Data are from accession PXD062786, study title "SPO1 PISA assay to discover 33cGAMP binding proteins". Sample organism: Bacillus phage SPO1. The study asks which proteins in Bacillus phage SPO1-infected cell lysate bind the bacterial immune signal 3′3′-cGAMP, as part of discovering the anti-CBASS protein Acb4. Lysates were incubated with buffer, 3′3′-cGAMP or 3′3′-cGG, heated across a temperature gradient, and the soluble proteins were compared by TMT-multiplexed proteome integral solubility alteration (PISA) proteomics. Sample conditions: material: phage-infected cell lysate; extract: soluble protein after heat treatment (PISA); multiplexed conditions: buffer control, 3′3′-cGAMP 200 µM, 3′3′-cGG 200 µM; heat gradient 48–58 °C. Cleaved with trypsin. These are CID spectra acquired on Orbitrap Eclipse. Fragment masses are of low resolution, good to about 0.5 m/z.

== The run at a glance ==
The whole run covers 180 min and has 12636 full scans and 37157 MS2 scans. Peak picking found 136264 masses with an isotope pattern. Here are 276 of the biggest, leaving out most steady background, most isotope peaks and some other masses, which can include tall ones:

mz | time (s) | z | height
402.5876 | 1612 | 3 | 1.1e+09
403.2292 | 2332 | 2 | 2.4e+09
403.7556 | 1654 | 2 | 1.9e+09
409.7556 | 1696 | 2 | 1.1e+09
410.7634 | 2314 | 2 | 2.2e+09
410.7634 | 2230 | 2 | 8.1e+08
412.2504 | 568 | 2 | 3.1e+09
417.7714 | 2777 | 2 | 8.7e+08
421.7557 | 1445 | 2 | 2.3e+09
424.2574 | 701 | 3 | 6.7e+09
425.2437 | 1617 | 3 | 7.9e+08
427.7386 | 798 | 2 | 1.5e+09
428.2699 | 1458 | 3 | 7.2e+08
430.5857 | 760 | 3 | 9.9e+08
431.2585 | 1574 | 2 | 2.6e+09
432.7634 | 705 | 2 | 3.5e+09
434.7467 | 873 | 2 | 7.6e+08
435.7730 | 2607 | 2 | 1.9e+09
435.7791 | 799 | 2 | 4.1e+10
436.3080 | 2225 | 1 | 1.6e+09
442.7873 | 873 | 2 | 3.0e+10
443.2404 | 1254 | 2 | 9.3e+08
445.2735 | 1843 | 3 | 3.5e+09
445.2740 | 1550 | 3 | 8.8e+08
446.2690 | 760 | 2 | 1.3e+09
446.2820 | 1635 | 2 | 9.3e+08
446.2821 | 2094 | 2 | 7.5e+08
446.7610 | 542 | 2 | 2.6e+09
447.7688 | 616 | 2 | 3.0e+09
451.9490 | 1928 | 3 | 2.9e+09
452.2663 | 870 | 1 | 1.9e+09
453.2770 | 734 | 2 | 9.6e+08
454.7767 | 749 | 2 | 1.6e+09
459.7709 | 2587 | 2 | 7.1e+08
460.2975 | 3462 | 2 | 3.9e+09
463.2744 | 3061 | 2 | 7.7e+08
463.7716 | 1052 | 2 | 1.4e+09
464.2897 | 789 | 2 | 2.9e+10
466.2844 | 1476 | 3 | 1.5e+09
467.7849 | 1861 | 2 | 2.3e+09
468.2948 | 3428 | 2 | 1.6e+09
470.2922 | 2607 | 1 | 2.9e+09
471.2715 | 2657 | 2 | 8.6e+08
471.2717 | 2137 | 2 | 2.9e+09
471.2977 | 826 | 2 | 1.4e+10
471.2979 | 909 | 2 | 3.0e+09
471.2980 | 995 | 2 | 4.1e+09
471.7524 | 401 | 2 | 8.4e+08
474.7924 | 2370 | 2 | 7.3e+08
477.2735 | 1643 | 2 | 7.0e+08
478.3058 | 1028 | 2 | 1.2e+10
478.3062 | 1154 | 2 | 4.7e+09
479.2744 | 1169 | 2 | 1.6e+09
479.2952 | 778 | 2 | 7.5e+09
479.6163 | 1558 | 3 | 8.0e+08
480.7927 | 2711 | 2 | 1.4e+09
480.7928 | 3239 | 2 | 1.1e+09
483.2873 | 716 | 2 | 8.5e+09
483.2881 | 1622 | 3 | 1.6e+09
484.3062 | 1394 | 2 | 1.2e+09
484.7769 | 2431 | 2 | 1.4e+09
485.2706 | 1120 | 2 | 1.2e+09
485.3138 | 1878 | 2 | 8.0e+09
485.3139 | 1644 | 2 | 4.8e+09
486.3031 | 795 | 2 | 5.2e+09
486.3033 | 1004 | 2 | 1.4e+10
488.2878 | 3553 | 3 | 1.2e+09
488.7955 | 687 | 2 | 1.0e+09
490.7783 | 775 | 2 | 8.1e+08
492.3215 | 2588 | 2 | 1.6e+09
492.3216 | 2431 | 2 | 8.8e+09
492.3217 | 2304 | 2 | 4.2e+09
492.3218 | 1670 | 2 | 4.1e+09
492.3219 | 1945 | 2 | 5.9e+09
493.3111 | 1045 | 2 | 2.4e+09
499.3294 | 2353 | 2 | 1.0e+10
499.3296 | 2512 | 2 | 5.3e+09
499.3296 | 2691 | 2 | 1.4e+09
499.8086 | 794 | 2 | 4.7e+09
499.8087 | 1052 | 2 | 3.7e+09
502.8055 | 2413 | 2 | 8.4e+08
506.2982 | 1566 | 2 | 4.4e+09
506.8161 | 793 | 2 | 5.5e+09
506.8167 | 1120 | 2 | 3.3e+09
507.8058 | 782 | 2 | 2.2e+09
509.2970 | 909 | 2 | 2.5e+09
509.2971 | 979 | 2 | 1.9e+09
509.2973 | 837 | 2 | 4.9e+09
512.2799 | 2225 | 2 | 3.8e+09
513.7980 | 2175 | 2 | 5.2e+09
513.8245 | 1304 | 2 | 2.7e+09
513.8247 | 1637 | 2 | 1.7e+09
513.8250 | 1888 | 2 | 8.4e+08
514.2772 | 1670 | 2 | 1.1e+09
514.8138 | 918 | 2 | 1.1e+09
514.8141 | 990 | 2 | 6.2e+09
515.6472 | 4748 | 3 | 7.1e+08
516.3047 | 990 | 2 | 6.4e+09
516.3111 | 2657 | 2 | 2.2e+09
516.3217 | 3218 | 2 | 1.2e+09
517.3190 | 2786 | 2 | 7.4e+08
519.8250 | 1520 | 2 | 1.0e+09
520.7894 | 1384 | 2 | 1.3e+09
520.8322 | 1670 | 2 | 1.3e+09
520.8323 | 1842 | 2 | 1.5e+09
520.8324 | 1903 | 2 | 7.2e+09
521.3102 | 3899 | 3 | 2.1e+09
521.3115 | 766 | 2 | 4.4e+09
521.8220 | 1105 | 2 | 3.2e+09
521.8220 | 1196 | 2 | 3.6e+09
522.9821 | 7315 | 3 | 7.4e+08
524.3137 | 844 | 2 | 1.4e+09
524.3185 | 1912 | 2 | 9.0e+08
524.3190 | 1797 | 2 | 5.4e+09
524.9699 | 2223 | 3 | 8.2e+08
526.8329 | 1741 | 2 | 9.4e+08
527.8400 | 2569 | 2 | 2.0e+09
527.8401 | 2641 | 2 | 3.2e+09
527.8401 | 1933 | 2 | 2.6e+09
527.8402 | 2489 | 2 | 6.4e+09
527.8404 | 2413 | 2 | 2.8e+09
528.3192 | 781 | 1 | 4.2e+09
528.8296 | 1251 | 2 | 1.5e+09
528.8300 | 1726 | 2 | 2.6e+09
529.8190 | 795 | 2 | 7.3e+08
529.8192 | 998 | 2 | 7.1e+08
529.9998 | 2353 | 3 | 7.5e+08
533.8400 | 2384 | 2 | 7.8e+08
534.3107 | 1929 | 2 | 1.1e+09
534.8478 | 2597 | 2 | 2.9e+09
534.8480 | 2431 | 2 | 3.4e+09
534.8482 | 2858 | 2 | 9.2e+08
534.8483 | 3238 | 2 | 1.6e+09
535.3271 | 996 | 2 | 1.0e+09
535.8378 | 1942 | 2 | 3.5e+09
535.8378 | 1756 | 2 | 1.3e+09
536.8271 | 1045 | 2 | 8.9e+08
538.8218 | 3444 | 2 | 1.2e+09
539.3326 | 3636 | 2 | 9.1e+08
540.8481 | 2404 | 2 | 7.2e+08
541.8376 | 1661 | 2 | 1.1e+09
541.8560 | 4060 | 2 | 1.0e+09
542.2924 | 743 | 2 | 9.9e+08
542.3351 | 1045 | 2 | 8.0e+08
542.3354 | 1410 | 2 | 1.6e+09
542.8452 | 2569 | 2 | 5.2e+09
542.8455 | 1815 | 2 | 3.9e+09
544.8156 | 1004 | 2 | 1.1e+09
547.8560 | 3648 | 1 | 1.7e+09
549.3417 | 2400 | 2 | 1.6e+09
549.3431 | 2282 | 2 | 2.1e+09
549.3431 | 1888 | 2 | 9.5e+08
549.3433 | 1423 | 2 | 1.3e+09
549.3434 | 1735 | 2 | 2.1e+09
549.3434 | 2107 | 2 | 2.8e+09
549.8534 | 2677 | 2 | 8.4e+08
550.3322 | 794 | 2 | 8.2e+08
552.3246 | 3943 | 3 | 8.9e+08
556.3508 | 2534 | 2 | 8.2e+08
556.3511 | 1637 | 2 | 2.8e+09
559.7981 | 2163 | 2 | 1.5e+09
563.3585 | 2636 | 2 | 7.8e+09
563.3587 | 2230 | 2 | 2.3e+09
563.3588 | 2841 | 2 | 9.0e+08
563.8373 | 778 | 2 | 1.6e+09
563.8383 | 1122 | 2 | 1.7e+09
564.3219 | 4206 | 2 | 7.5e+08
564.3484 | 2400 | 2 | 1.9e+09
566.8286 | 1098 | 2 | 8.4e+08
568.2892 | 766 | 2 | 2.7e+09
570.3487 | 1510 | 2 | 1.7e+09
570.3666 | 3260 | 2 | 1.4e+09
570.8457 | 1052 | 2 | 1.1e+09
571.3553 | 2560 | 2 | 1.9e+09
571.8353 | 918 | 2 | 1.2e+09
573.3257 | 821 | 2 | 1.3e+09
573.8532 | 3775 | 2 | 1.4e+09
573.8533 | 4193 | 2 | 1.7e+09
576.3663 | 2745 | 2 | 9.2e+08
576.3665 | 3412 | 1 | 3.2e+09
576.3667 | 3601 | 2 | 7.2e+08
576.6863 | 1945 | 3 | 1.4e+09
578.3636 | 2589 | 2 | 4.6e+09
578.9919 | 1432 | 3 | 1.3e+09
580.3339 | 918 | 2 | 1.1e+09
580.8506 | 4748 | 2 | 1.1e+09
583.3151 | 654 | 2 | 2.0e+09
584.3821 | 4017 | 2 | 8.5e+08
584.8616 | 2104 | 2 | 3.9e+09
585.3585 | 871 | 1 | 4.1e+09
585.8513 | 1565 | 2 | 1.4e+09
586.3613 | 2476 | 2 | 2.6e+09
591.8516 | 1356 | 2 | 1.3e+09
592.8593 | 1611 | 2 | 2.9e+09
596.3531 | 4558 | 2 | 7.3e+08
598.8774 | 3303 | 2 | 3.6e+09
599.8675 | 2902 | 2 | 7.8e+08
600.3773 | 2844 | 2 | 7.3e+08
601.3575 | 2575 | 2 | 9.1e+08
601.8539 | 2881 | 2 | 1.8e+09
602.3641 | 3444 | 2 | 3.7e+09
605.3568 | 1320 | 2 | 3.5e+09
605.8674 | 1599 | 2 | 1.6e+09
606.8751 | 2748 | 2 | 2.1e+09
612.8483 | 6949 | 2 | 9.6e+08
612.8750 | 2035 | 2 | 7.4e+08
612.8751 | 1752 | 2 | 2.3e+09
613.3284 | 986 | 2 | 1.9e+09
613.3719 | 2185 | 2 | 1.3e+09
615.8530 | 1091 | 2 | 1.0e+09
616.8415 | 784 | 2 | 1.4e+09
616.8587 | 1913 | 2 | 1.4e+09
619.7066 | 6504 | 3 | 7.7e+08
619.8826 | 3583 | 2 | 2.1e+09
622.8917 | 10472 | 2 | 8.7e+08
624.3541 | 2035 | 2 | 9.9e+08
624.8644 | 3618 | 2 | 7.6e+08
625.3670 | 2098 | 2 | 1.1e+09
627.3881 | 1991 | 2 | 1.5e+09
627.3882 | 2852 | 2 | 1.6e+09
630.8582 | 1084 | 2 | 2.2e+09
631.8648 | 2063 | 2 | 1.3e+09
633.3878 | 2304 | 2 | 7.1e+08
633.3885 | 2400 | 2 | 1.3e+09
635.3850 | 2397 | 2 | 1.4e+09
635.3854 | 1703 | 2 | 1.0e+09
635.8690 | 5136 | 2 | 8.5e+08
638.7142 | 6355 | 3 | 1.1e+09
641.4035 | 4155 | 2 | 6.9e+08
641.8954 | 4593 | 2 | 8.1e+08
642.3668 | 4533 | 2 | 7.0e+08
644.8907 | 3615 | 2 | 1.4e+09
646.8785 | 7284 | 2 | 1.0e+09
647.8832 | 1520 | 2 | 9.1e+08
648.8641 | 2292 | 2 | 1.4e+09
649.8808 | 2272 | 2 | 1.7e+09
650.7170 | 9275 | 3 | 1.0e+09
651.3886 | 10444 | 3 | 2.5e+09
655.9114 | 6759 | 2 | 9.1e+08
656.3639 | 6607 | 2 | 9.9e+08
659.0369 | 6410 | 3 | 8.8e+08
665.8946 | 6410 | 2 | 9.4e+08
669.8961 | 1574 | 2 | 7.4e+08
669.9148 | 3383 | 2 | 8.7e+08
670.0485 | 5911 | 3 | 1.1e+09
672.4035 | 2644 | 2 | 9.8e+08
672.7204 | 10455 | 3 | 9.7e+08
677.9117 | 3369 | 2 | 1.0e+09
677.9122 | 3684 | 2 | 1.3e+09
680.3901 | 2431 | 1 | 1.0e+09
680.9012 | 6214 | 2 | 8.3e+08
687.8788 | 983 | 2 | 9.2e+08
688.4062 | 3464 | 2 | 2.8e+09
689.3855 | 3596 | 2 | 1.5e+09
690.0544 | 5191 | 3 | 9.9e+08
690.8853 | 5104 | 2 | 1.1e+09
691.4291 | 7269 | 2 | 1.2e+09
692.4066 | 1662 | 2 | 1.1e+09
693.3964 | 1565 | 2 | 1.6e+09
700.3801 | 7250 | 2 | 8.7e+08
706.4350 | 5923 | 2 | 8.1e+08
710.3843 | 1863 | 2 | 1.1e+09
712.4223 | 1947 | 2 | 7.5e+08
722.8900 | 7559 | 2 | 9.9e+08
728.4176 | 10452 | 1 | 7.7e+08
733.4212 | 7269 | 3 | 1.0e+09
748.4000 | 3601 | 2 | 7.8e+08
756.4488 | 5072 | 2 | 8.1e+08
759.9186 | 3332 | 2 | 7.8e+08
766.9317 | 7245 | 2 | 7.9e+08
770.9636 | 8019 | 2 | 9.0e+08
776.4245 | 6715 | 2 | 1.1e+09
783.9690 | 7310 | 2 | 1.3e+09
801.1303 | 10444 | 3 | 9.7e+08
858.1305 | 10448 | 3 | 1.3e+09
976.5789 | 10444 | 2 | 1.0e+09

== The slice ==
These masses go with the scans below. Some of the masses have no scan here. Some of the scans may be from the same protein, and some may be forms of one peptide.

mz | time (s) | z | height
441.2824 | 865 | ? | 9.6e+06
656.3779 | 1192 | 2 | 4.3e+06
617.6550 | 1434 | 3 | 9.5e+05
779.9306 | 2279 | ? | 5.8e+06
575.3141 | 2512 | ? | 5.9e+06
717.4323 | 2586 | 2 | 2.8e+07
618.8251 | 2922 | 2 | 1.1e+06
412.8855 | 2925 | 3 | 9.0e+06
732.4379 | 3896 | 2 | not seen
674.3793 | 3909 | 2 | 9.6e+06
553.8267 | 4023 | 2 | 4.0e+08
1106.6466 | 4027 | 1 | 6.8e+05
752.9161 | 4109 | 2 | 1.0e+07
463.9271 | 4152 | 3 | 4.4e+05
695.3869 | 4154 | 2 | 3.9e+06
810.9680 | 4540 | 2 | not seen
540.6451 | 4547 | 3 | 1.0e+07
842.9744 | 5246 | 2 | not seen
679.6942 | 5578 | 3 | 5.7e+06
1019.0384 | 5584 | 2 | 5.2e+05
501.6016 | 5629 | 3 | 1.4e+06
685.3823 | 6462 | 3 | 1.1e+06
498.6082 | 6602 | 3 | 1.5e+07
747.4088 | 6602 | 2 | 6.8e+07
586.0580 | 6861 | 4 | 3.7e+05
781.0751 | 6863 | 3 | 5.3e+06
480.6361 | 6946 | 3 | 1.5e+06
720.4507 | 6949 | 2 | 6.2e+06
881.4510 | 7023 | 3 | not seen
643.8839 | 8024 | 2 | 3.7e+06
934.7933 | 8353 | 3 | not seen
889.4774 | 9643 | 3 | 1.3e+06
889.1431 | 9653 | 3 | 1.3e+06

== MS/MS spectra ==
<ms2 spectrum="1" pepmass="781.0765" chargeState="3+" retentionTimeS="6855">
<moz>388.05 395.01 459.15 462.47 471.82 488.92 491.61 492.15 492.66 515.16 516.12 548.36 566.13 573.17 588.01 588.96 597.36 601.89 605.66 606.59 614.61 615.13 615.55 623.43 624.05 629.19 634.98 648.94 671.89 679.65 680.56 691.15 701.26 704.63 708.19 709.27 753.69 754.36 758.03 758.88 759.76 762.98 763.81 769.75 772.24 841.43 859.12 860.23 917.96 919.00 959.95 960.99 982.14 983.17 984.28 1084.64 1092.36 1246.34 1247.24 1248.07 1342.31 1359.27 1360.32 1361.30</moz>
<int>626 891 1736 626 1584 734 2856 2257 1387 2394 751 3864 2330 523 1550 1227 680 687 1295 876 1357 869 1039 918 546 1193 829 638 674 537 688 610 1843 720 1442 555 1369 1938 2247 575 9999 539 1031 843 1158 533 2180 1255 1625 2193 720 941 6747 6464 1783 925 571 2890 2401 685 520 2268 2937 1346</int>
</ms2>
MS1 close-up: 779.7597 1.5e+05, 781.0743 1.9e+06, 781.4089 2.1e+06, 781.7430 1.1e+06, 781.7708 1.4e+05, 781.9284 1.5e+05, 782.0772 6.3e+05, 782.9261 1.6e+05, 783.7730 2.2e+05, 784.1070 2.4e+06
Assigned peaks:
982.14,y8
548.36,y9^2
1246.34,b9
491.61,y8^2
1247.24,b9 isotope
515.16,b2
1359.27,b10
758.03,b4
859.12,b5
701.26,y5
459.15,y3
588.01,y4
614.61,b9-H2O^2
605.66,y10^2
860.23,b5 isotope
629.19,b3
772.24,y6
623.43,b9^2
516.12,b2 isotope
691.15,y12^2
758.88,b4 isotope
Matches: {"[+304.2071]-PINETTNGDIPLAIEHM[+15.9949]R": 0.99}

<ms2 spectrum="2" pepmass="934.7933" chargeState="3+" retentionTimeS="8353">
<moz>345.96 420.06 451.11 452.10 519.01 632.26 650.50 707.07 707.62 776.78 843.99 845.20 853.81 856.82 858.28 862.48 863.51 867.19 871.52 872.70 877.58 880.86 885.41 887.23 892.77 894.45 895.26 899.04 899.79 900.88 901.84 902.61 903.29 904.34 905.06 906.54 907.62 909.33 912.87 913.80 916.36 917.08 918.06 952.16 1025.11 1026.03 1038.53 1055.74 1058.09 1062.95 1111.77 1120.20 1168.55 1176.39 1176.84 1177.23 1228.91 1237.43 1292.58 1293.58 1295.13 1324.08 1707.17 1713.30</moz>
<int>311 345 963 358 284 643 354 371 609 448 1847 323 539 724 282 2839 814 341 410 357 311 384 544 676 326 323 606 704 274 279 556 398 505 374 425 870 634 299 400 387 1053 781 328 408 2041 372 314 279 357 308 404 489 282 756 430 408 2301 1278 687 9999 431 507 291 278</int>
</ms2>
Assigned peaks: none made
Matches: none found

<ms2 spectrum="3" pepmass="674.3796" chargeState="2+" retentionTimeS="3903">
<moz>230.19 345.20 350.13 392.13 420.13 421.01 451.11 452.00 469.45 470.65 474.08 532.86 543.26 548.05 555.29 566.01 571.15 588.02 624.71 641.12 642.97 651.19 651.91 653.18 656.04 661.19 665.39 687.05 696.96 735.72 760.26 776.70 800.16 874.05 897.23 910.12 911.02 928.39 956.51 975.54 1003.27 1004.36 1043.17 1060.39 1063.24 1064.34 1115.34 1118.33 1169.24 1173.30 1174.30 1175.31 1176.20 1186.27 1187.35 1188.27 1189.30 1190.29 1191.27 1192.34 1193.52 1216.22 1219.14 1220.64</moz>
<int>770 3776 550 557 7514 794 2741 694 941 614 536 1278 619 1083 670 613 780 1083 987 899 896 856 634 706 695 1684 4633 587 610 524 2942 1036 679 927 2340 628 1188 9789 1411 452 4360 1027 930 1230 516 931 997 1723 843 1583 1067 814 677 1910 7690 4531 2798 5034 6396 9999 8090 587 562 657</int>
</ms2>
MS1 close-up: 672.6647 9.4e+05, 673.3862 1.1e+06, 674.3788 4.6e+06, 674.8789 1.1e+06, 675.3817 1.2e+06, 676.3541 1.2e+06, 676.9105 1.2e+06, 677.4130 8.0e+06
Assigned peaks:
928.39,y8
420.13,b1
665.39,p-H2O^2
1003.27,b6
345.20,y3
760.26,b4
661.19,b3
1173.30,b8
1060.39,b7
548.05,b2
588.02,y5
1174.30,b8 isotope
1004.36,b6 isotope
421.01,b1 isotope
571.15,y5-NH3
800.16,y7
687.05,y6
392.13,a1
474.08,y4
Matches: {"[+304.2071]-DQLVNEGIR": 0.99}

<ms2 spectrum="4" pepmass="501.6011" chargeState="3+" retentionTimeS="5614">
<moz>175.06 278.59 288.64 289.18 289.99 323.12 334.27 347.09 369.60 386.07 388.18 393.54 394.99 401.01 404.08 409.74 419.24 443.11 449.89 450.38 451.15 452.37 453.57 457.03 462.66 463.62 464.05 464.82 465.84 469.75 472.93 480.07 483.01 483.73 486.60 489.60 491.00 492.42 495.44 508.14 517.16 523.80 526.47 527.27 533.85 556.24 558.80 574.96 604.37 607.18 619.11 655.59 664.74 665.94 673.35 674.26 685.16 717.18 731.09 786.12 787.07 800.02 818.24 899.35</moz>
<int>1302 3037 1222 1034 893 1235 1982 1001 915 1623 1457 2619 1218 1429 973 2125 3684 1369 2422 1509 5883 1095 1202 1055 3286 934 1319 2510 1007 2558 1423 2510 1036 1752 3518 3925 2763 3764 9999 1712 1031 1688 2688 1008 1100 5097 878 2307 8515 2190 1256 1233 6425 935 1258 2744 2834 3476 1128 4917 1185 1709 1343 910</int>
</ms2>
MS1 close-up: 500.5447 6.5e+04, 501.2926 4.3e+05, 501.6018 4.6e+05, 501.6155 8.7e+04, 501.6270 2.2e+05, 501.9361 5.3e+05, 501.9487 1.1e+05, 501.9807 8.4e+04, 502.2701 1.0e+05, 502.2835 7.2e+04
Assigned peaks:
495.44,p-H2O^3
604.37,b2
664.74,b8^2
556.24,y4
786.12,y6
419.24,y3
717.18,b3
278.59,y4^2
685.16,y5
393.54,y6^2
607.18,b7^2
409.74,b4^2
450.38,y7^2
818.24,b4
175.06,y1
787.07,y6 isotope
899.35,y7
Matches: {"[+304.2071]-WLLTEHEDR": 0.99}

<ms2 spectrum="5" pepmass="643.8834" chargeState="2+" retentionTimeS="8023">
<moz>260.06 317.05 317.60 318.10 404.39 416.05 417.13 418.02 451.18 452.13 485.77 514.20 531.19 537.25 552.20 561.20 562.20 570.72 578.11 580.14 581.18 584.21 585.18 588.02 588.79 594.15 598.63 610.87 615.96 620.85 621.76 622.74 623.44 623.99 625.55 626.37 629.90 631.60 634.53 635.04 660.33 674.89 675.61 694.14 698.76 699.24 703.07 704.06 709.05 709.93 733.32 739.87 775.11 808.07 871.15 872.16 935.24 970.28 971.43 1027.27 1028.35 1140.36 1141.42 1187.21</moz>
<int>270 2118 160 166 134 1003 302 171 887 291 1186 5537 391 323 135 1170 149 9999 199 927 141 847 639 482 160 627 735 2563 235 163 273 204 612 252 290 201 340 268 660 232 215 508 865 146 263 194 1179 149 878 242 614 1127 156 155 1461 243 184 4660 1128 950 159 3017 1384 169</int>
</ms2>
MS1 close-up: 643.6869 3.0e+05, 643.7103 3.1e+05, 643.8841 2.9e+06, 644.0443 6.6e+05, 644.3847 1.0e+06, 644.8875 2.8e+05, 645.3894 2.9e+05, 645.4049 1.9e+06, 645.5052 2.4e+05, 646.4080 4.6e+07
Assigned peaks:
970.28,b7
1140.36,b9
317.05,y3
871.15,b6
1141.42,b9 isotope
703.07,b4
971.43,b7 isotope
416.05,y4
1027.27,b8
584.21,y6
634.53,p-H2O^2
588.02,b3
417.13,y4 isotope
260.06,y2
872.16,b6 isotope
1028.35,b8 isotope
704.06,b4 isotope
Matches: {"[+304.2071]-AVIDPAVGLQ": 0.95}

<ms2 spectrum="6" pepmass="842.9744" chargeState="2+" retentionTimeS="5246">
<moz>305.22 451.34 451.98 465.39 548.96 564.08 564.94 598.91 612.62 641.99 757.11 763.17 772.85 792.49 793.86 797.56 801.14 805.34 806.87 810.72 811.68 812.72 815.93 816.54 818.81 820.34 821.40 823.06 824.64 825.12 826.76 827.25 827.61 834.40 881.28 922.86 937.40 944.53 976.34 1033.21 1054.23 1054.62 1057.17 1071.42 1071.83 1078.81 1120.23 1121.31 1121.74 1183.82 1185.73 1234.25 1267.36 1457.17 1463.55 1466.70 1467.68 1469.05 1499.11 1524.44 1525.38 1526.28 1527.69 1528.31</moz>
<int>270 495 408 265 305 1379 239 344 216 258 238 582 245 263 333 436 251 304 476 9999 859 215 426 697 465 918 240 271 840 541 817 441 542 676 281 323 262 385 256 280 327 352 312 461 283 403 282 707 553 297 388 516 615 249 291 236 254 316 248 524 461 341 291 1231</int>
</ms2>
Assigned peaks:
564.08,y2
1121.31,b8
1267.36,y9
976.34,y6
Matches: {"[+304.2071]-IM[+15.9949]SGPEADIK[+304.2071]": 0.80, "something else": 0.20}

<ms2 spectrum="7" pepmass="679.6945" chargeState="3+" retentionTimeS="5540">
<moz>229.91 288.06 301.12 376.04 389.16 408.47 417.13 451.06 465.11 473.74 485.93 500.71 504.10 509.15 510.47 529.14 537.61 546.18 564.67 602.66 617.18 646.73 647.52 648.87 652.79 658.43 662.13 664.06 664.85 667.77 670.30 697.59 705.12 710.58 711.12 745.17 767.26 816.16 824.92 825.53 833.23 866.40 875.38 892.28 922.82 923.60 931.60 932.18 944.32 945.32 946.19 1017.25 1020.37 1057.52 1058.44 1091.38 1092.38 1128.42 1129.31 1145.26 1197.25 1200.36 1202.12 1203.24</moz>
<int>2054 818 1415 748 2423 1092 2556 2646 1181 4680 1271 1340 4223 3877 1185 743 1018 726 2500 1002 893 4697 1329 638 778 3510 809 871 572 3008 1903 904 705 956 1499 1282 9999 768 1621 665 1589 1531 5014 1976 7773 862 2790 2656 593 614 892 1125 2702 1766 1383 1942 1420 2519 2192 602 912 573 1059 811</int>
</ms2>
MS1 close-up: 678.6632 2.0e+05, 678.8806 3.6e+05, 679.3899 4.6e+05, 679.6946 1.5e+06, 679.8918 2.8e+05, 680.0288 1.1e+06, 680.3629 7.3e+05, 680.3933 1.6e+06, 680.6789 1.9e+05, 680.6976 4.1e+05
Assigned peaks:
767.26,b12^2
922.82,b15-H2O^2
875.38,b14^2
646.73,b10^2
473.74,b7^2
504.10,y4
509.15,b8^2
1020.37,y8
932.18,b15^2
389.16,y3
892.28,y7
1091.38,y9
824.92,b13^2
833.23,b6
866.40,b14-H2O^2
1092.38,y9 isotope
745.17,y6
510.47,y8^2
602.66,y10^2
710.58,b11^2
617.18,y5
288.06,y2
376.04,b1
546.18,y9^2
705.12,b5
Matches: {"[+304.2071]-AASGNQLAQM[+15.9949]QLDTLR": 0.99}

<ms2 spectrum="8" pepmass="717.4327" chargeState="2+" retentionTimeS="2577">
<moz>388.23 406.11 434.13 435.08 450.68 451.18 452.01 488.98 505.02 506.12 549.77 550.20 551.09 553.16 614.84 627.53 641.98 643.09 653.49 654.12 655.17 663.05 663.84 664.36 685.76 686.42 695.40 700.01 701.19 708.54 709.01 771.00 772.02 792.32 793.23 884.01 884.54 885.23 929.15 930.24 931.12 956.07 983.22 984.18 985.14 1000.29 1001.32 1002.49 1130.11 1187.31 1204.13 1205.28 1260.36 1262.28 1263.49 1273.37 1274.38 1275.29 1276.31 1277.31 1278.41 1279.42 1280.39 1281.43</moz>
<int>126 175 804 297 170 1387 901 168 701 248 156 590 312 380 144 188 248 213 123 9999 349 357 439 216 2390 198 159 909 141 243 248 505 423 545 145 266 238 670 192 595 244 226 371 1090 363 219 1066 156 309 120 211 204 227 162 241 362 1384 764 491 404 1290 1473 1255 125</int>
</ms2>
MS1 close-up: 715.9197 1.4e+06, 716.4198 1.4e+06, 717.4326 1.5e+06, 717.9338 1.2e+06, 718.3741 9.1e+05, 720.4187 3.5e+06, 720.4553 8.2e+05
Assigned peaks:
451.18,y1
434.13,b1
505.02,b2
550.20,y2
792.32,y4
435.08,b1 isotope
506.12,b2 isotope
793.23,y4 isotope
Matches: {"[+304.2071]-EAHELVK[+304.2071]": 0.70, "something else": 0.30}

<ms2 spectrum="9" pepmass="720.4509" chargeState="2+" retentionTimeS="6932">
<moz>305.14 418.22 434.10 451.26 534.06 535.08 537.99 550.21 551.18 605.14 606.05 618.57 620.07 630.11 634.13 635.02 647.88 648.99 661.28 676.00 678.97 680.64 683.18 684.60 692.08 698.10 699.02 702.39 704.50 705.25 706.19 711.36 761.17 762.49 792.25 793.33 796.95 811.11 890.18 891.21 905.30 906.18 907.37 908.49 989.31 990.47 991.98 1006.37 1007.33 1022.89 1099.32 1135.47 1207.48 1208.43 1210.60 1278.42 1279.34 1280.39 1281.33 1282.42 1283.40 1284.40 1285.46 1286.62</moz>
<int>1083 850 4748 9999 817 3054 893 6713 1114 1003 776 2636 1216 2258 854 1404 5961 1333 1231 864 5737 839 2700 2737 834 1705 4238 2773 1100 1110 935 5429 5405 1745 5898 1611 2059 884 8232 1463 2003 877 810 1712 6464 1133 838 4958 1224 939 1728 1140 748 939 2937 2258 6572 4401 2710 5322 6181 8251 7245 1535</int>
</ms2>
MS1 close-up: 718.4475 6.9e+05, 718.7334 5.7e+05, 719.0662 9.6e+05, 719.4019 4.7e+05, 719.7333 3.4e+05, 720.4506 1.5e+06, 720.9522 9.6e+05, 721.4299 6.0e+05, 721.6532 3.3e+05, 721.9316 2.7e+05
Assigned peaks:
451.26,y1
890.18,b5
550.21,y2
989.31,b6
792.25,y4
678.97,y3
711.36,p-H2O^2
761.17,b4
1006.37,y6
434.10,b1
535.08,b2
630.11,b3-H2O
905.30,y5
793.33,y4 isotope
891.21,b5 isotope
1007.33,y6 isotope
620.07,a3
990.47,b6 isotope
551.18,y2 isotope
906.18,y5 isotope
Matches: {"[+304.2071]-ETILEVK[+304.2071]": 0.98}

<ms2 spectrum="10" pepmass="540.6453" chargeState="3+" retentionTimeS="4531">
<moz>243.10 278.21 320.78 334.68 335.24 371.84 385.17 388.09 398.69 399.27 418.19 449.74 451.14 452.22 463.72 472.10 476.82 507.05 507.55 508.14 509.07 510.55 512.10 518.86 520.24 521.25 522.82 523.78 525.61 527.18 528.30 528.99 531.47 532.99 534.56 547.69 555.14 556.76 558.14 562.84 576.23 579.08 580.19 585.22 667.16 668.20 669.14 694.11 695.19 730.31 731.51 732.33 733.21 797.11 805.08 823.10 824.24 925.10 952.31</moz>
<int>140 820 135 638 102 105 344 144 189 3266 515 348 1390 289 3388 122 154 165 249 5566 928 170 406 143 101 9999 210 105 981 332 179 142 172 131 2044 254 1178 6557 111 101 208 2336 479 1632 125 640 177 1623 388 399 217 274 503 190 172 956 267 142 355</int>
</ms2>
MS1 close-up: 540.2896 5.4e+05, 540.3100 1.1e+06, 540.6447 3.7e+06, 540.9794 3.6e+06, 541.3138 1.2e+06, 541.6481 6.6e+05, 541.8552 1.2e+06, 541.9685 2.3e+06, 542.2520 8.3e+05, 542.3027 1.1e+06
Assigned peaks:
521.25,b6^2
556.76,b7^2
508.14,y2
463.72,b5^2
399.27,b4^2
579.08,y3
534.56,p-H2O^3
585.22,b8^2
694.11,y4
451.14,y1
555.14,b2
509.07,y2 isotope
278.21,b2^2
668.20,b3
334.68,b3^2
418.19,b1
580.19,y3 isotope
512.10,b6-H2O^2
695.19,y4 isotope
952.31,y6
527.18,a2
452.22,y1 isotope
547.69,b7-H2O^2
576.23,b8-H2O^2
669.14,b3 isotope
Matches: {"[+304.2071]-LHLEEDAGK[+304.2071]": 0.99}

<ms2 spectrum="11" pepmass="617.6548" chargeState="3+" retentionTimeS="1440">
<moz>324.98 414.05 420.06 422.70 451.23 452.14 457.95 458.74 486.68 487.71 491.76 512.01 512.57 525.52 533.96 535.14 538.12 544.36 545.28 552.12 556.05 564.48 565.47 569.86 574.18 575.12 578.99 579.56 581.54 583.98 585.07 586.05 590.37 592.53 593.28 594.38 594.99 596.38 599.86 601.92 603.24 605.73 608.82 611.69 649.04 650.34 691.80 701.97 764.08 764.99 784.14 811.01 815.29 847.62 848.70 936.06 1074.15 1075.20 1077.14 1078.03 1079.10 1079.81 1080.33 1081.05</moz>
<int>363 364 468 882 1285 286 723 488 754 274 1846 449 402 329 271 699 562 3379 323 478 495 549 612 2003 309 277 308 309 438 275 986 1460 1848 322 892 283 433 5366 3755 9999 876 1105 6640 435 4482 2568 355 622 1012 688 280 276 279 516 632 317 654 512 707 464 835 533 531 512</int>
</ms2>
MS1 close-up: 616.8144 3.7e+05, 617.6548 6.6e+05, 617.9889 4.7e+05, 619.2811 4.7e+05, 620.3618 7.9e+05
Assigned peaks:
601.92,b9^2
596.38,b3
649.04,y3
544.36,b8^2
650.34,b10^2
451.23,y1
764.08,y4
422.70,b5^2
486.68,b7^2
552.12,y2
452.14,y1 isotope
Matches: {"[+304.2071]-GPHTM[+15.9949]AGDDPTK[+304.2071]": 0.99}

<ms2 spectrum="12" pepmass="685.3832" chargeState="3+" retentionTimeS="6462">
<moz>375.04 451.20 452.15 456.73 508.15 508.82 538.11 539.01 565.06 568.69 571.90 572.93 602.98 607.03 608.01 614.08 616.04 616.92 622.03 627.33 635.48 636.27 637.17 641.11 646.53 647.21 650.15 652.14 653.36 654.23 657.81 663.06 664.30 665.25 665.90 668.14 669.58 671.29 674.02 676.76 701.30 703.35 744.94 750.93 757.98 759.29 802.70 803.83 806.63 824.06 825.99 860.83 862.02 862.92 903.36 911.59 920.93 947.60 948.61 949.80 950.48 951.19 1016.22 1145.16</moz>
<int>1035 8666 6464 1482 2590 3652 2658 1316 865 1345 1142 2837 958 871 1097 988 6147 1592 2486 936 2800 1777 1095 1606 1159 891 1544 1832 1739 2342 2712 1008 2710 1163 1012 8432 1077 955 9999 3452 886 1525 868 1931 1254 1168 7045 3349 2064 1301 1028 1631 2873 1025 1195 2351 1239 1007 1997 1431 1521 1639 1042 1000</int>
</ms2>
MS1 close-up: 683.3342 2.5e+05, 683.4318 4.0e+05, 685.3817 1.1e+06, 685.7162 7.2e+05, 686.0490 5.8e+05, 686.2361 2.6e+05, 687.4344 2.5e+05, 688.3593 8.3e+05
Assigned peaks:
451.20,y1
802.70,b12^2
616.04,b8^2
538.11,y2
508.15,b6^2
652.14,y3
647.21,a3
Matches: {"[+304.2071]-QIEQVLQSGDNSK[+304.2071]": 0.99}

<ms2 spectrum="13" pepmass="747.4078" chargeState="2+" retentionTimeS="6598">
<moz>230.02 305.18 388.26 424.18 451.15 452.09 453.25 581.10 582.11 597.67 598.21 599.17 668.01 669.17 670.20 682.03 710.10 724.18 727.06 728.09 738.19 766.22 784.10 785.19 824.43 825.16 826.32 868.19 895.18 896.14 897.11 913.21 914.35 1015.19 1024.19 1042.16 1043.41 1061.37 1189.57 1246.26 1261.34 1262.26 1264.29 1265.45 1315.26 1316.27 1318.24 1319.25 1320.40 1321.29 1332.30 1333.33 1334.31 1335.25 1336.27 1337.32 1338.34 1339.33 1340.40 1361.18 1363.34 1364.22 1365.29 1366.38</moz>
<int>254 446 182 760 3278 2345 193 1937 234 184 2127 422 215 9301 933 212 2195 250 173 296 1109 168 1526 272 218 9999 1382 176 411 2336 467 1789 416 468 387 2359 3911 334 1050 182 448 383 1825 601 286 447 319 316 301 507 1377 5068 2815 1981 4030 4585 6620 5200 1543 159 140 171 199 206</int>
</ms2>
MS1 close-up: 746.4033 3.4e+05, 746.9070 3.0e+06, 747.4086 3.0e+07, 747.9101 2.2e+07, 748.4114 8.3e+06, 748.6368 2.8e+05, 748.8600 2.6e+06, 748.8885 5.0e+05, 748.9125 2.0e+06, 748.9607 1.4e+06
Assigned peaks:
825.16,b4
669.17,y3
1043.41,b6
451.15,y1
1042.16,y6
896.14,b5
710.10,b3
598.21,y2
581.10,b2
913.21,y5
784.10,y4
826.32,b4 isotope
738.19,p-H2O^2
670.20,y3 isotope
424.18,a1
1015.19,a6
897.11,b5 isotope
599.17,y2 isotope
914.35,y5 isotope
895.18,y5-H2O
1024.19,y6-H2O
785.19,y4 isotope
582.11,b2 isotope
682.03,a3
766.22,y4-H2O
Matches: {"[+304.2071]-FEEDAFK[+304.2071]": 0.99}

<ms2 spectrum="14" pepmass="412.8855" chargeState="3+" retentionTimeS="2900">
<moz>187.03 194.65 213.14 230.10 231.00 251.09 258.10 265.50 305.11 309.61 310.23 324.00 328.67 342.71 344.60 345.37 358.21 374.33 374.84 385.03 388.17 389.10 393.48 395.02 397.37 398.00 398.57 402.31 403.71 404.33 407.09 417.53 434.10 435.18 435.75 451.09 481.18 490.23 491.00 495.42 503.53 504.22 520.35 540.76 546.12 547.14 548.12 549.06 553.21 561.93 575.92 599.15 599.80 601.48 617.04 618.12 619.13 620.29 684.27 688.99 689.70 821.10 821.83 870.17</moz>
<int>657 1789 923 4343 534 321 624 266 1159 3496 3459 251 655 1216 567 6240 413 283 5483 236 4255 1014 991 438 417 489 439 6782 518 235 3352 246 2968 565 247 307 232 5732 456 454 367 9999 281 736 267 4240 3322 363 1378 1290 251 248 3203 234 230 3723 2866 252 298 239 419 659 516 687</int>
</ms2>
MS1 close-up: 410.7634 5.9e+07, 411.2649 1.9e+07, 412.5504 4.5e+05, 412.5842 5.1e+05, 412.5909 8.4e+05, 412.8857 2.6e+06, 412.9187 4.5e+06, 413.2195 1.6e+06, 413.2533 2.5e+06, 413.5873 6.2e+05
Assigned peaks:
504.22,b5^2
402.31,y6^2
345.37,y5^2
230.10,y2
547.14,b2
407.09,p-H2O^3
434.10,b1
553.21,y4
342.71,b3^2
213.14,y2-NH3
435.18,b1 isotope
684.27,b3
435.75,b4^2
Matches: {"[+304.2071]-ELHWHPN": 0.90}

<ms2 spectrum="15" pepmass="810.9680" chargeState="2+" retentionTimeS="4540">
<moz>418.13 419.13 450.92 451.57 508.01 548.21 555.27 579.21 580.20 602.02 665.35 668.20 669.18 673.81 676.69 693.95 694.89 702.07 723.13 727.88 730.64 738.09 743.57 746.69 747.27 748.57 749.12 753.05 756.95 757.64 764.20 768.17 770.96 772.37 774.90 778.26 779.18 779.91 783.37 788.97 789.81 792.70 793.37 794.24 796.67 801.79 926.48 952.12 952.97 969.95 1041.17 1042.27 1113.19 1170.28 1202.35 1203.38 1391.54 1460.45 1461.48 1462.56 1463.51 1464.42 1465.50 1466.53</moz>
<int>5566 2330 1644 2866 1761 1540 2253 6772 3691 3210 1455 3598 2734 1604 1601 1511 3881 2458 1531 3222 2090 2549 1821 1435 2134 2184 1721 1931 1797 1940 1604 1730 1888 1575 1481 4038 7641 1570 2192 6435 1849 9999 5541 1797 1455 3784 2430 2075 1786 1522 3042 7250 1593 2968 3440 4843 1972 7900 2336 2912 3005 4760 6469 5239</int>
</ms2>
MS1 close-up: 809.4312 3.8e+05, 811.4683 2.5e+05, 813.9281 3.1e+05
Assigned peaks:
579.21,y3
418.13,b1
668.20,b3
1202.35,y8
602.02,y8^2
1041.17,b6
926.48,b5
555.27,b2
952.12,y6
508.01,y2
Matches: {"[+304.2071]-LHLEEDAGK[+304.2071] as its M+1 isotope": 0.98}

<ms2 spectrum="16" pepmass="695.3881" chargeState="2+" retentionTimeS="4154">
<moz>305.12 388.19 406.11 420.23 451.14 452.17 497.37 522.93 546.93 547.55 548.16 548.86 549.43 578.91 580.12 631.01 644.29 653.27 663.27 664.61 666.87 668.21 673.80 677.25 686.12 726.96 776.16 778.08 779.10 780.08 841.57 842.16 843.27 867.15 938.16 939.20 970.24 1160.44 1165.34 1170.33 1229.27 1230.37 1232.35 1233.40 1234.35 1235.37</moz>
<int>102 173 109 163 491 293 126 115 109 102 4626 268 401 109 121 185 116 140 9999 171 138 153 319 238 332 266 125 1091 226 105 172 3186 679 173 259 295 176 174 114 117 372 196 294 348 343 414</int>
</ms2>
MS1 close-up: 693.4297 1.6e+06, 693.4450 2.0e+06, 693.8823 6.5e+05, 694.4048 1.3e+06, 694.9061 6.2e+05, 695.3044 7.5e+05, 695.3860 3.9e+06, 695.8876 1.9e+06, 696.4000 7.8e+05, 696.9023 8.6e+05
Assigned peaks:
663.27,y3
548.16,y2
842.16,b5
843.27,b5 isotope
451.14,y1
686.12,p-H2O^2
939.20,b6
726.96,b4
938.16,y6
Matches: {"[+304.2071]-M[+15.9949]AGFDPK[+304.2071]": 0.99}

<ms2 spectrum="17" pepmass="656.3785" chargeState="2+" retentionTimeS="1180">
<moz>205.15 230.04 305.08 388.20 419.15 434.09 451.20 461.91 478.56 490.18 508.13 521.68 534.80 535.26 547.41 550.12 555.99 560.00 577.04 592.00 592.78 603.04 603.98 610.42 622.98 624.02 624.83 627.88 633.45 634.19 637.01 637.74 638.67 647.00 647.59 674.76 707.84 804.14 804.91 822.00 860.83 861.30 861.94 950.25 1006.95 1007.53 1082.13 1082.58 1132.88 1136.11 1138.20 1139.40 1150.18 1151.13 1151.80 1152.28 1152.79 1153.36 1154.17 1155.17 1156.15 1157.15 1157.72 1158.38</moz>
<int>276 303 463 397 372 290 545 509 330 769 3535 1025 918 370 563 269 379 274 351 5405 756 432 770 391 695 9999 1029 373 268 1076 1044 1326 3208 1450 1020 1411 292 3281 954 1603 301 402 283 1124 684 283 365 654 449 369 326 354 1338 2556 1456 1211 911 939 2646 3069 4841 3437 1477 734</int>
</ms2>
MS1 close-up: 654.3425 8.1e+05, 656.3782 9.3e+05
Assigned peaks:
508.13,y2
804.14,b6
822.00,y5
647.00,p-H2O^2
950.25,y7
637.01,y3
603.98,b4
451.20,y1
861.30,b7
419.15,b2
434.09,y1-NH3
Matches: {"[+304.2071]-GGANAEGK[+304.2071]": 0.85, "something else": 0.15}

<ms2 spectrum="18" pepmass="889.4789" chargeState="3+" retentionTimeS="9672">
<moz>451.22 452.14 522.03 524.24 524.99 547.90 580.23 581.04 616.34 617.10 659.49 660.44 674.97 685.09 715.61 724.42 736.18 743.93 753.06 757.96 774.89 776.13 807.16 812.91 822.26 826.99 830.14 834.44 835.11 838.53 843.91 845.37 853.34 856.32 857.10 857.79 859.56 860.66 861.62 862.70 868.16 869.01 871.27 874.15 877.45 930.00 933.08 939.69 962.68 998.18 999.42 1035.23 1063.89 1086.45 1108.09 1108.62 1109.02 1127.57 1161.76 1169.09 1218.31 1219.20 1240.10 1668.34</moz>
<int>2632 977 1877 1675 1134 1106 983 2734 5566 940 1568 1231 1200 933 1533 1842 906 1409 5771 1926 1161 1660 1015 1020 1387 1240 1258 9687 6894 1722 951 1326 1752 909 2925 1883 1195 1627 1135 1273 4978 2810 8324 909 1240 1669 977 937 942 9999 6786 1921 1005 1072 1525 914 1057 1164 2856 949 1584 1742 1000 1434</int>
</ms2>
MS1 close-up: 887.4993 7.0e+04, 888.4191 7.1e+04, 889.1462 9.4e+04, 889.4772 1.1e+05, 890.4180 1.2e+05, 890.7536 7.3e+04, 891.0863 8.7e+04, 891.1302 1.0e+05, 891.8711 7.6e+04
Assigned peaks:
998.18,y6
834.44,b14^2
753.06,b13^2 or y11^2
616.34,b10^2
451.22,y1
522.03,y2
724.42,b12^2
1218.31,y8
1108.09,b19^2
859.56,y13^2
452.14,y1 isotope
685.09,y3
Matches: {"[+304.2071]-DTAAVSVVLASEGYPESYAK[+304.2071] as its M+1 isotope": 0.90}

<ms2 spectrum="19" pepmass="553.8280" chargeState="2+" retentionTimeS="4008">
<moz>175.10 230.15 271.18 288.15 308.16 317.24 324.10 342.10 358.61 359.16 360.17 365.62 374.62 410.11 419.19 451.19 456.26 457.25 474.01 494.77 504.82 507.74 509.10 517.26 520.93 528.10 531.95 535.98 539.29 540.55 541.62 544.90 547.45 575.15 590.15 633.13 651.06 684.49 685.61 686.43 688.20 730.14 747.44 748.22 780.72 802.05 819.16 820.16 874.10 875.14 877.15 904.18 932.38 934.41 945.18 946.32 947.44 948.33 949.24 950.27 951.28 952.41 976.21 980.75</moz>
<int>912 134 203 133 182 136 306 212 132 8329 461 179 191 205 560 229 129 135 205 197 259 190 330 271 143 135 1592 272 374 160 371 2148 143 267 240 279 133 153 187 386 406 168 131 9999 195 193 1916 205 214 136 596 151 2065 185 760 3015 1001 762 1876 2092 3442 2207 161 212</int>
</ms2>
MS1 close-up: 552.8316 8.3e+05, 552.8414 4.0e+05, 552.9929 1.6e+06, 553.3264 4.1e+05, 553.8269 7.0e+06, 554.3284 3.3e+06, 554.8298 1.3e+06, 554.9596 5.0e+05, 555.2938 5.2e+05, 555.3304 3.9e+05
Assigned peaks:
748.22,b4
359.16,y3
544.90,p-H2O^2
932.38,b6
819.16,b5
531.95,b2
175.10,y1
419.19,b1
360.17,y3 isotope
688.20,y6
633.13,b3
575.15,y5
342.10,y3-NH3
820.16,b5 isotope
474.01,y4
Matches: {"[+304.2071]-NITDAIR": 0.99}

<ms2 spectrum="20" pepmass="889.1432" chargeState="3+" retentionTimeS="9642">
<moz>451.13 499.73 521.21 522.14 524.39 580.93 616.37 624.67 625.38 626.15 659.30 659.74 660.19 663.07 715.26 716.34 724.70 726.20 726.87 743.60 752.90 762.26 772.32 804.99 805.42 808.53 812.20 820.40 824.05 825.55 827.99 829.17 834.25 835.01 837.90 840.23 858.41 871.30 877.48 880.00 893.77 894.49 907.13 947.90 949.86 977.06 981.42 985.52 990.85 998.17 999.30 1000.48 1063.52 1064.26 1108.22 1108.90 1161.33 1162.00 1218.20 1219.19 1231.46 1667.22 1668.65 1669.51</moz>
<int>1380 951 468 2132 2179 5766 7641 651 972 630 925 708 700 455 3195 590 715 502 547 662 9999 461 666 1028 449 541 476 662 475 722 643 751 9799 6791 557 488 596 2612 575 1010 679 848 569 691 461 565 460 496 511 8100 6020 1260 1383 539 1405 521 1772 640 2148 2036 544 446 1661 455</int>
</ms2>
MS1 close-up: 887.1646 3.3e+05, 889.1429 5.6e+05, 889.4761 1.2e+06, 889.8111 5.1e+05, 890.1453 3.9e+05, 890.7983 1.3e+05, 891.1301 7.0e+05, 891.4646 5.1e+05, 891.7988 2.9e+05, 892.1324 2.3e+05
Assigned peaks:
752.90,b13^2
834.25,b14^2
998.17,y6
616.37,b10^2
999.30,y6 isotope
580.93,y7^2 or b9^2
715.26,b12-H2O^2
1218.20,y8
522.14,y2
1219.19,y8 isotope
1161.33,y7
1108.22,b19^2
1063.52,b18-H2O^2
451.13,y1
499.73,y6^2
659.74,b11^2
772.32,y4
1231.46,b10
990.85,b17^2
521.21,b2
762.26,b5
663.07,b4
Matches: {"[+304.2071]-DTAAVSVVLASEGYPESYAK[+304.2071]": 0.99}

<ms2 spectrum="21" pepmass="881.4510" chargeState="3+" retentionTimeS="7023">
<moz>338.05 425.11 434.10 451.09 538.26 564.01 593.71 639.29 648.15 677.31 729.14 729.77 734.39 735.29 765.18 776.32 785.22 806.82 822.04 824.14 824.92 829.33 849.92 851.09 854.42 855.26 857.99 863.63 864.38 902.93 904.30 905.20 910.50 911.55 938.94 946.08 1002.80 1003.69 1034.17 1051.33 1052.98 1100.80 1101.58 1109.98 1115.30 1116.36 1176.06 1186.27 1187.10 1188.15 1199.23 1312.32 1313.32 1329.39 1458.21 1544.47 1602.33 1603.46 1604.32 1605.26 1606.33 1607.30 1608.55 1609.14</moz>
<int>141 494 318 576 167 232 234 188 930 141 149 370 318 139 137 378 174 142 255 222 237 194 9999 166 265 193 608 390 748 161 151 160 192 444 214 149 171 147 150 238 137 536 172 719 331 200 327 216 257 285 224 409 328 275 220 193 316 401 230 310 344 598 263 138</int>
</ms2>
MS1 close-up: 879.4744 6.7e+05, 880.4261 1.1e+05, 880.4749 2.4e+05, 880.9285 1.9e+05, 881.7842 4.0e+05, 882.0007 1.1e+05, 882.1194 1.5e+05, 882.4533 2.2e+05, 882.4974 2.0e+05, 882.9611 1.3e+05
Assigned peaks:
425.11,y3
911.55,y8
1115.30,b8
434.10,b1
734.39,b12^2
822.04,y15^2
1116.36,b8 isotope
Matches: {"[+304.2071]-EAVNANPDAPALTYSGQTLSYR": 0.90}

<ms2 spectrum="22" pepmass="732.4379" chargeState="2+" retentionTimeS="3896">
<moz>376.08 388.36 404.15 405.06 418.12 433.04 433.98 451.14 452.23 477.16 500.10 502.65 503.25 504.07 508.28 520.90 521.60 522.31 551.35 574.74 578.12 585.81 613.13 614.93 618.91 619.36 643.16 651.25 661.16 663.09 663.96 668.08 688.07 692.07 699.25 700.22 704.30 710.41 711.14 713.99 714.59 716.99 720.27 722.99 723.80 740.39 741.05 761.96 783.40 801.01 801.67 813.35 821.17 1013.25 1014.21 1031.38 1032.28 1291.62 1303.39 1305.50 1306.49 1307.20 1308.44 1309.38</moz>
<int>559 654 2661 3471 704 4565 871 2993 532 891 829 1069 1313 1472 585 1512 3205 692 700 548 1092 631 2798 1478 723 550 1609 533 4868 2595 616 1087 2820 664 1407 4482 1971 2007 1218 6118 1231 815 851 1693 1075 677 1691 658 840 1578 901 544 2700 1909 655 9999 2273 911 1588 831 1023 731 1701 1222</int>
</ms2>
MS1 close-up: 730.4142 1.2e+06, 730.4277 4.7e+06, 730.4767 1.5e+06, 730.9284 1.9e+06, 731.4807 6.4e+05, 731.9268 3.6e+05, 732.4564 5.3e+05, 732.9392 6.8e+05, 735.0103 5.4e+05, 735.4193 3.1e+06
Assigned peaks: none made
Matches: none found

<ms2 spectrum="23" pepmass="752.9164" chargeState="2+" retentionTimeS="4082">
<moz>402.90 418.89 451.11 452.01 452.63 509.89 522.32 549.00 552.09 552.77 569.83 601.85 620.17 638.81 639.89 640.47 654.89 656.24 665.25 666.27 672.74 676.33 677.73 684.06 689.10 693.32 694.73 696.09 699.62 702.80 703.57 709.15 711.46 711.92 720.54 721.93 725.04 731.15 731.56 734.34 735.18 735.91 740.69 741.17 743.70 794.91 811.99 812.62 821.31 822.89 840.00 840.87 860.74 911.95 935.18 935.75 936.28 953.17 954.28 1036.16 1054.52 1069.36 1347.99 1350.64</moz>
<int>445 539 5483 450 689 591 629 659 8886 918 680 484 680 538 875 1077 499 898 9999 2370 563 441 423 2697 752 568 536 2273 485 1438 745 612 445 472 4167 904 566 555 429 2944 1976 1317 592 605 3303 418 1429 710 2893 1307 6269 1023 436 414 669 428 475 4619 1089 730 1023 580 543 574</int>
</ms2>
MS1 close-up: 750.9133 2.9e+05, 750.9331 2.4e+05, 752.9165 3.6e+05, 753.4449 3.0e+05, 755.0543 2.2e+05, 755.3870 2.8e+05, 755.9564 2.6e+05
Assigned peaks: none made
Matches: not identified

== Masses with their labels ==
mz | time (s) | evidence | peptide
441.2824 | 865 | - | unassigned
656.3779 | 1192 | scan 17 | [+304.2071]-GGANAEGK[+304.2071]
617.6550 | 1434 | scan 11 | [+304.2071]-GPHTM[+15.9949]AGDDPTK[+304.2071]
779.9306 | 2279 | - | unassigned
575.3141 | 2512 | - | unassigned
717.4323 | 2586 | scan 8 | [+304.2071]-EAHELVK[+304.2071] (uncertain)
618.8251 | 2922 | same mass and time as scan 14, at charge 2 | [+304.2071]-ELHWHPN
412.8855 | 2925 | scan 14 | [+304.2071]-ELHWHPN
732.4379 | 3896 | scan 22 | unassigned
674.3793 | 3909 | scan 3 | [+304.2071]-DQLVNEGIR
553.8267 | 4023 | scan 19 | [+304.2071]-NITDAIR
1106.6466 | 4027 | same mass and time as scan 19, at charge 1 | [+304.2071]-NITDAIR
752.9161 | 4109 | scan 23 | unassigned
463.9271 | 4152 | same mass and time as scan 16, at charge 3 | [+304.2071]-M[+15.9949]AGFDPK[+304.2071]
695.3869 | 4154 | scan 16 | [+304.2071]-M[+15.9949]AGFDPK[+304.2071]
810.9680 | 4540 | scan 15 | [+304.2071]-LHLEEDAGK[+304.2071] as its M+1 isotope
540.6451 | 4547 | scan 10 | [+304.2071]-LHLEEDAGK[+304.2071]
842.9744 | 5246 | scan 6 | [+304.2071]-IM[+15.9949]SGPEADIK[+304.2071] (uncertain)
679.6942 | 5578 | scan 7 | [+304.2071]-AASGNQLAQM[+15.9949]QLDTLR
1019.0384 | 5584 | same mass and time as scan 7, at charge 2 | [+304.2071]-AASGNQLAQM[+15.9949]QLDTLR
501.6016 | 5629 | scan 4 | [+304.2071]-WLLTEHEDR
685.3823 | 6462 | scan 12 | [+304.2071]-QIEQVLQSGDNSK[+304.2071]
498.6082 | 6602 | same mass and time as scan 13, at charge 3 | [+304.2071]-FEEDAFK[+304.2071]
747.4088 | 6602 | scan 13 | [+304.2071]-FEEDAFK[+304.2071]
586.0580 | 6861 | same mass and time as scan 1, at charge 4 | [+304.2071]-PINETTNGDIPLAIEHM[+15.9949]R
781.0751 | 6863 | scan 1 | [+304.2071]-PINETTNGDIPLAIEHM[+15.9949]R
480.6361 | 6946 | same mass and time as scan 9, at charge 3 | [+304.2071]-ETILEVK[+304.2071]
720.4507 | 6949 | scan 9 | [+304.2071]-ETILEVK[+304.2071]
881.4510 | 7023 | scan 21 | [+304.2071]-EAVNANPDAPALTYSGQTLSYR
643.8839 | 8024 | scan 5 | [+304.2071]-AVIDPAVGLQ
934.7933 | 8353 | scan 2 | unassigned
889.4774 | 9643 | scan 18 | [+304.2071]-DTAAVSVVLASEGYPESYAK[+304.2071] as its M+1 isotope
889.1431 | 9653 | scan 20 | [+304.2071]-DTAAVSVVLASEGYPESYAK[+304.2071]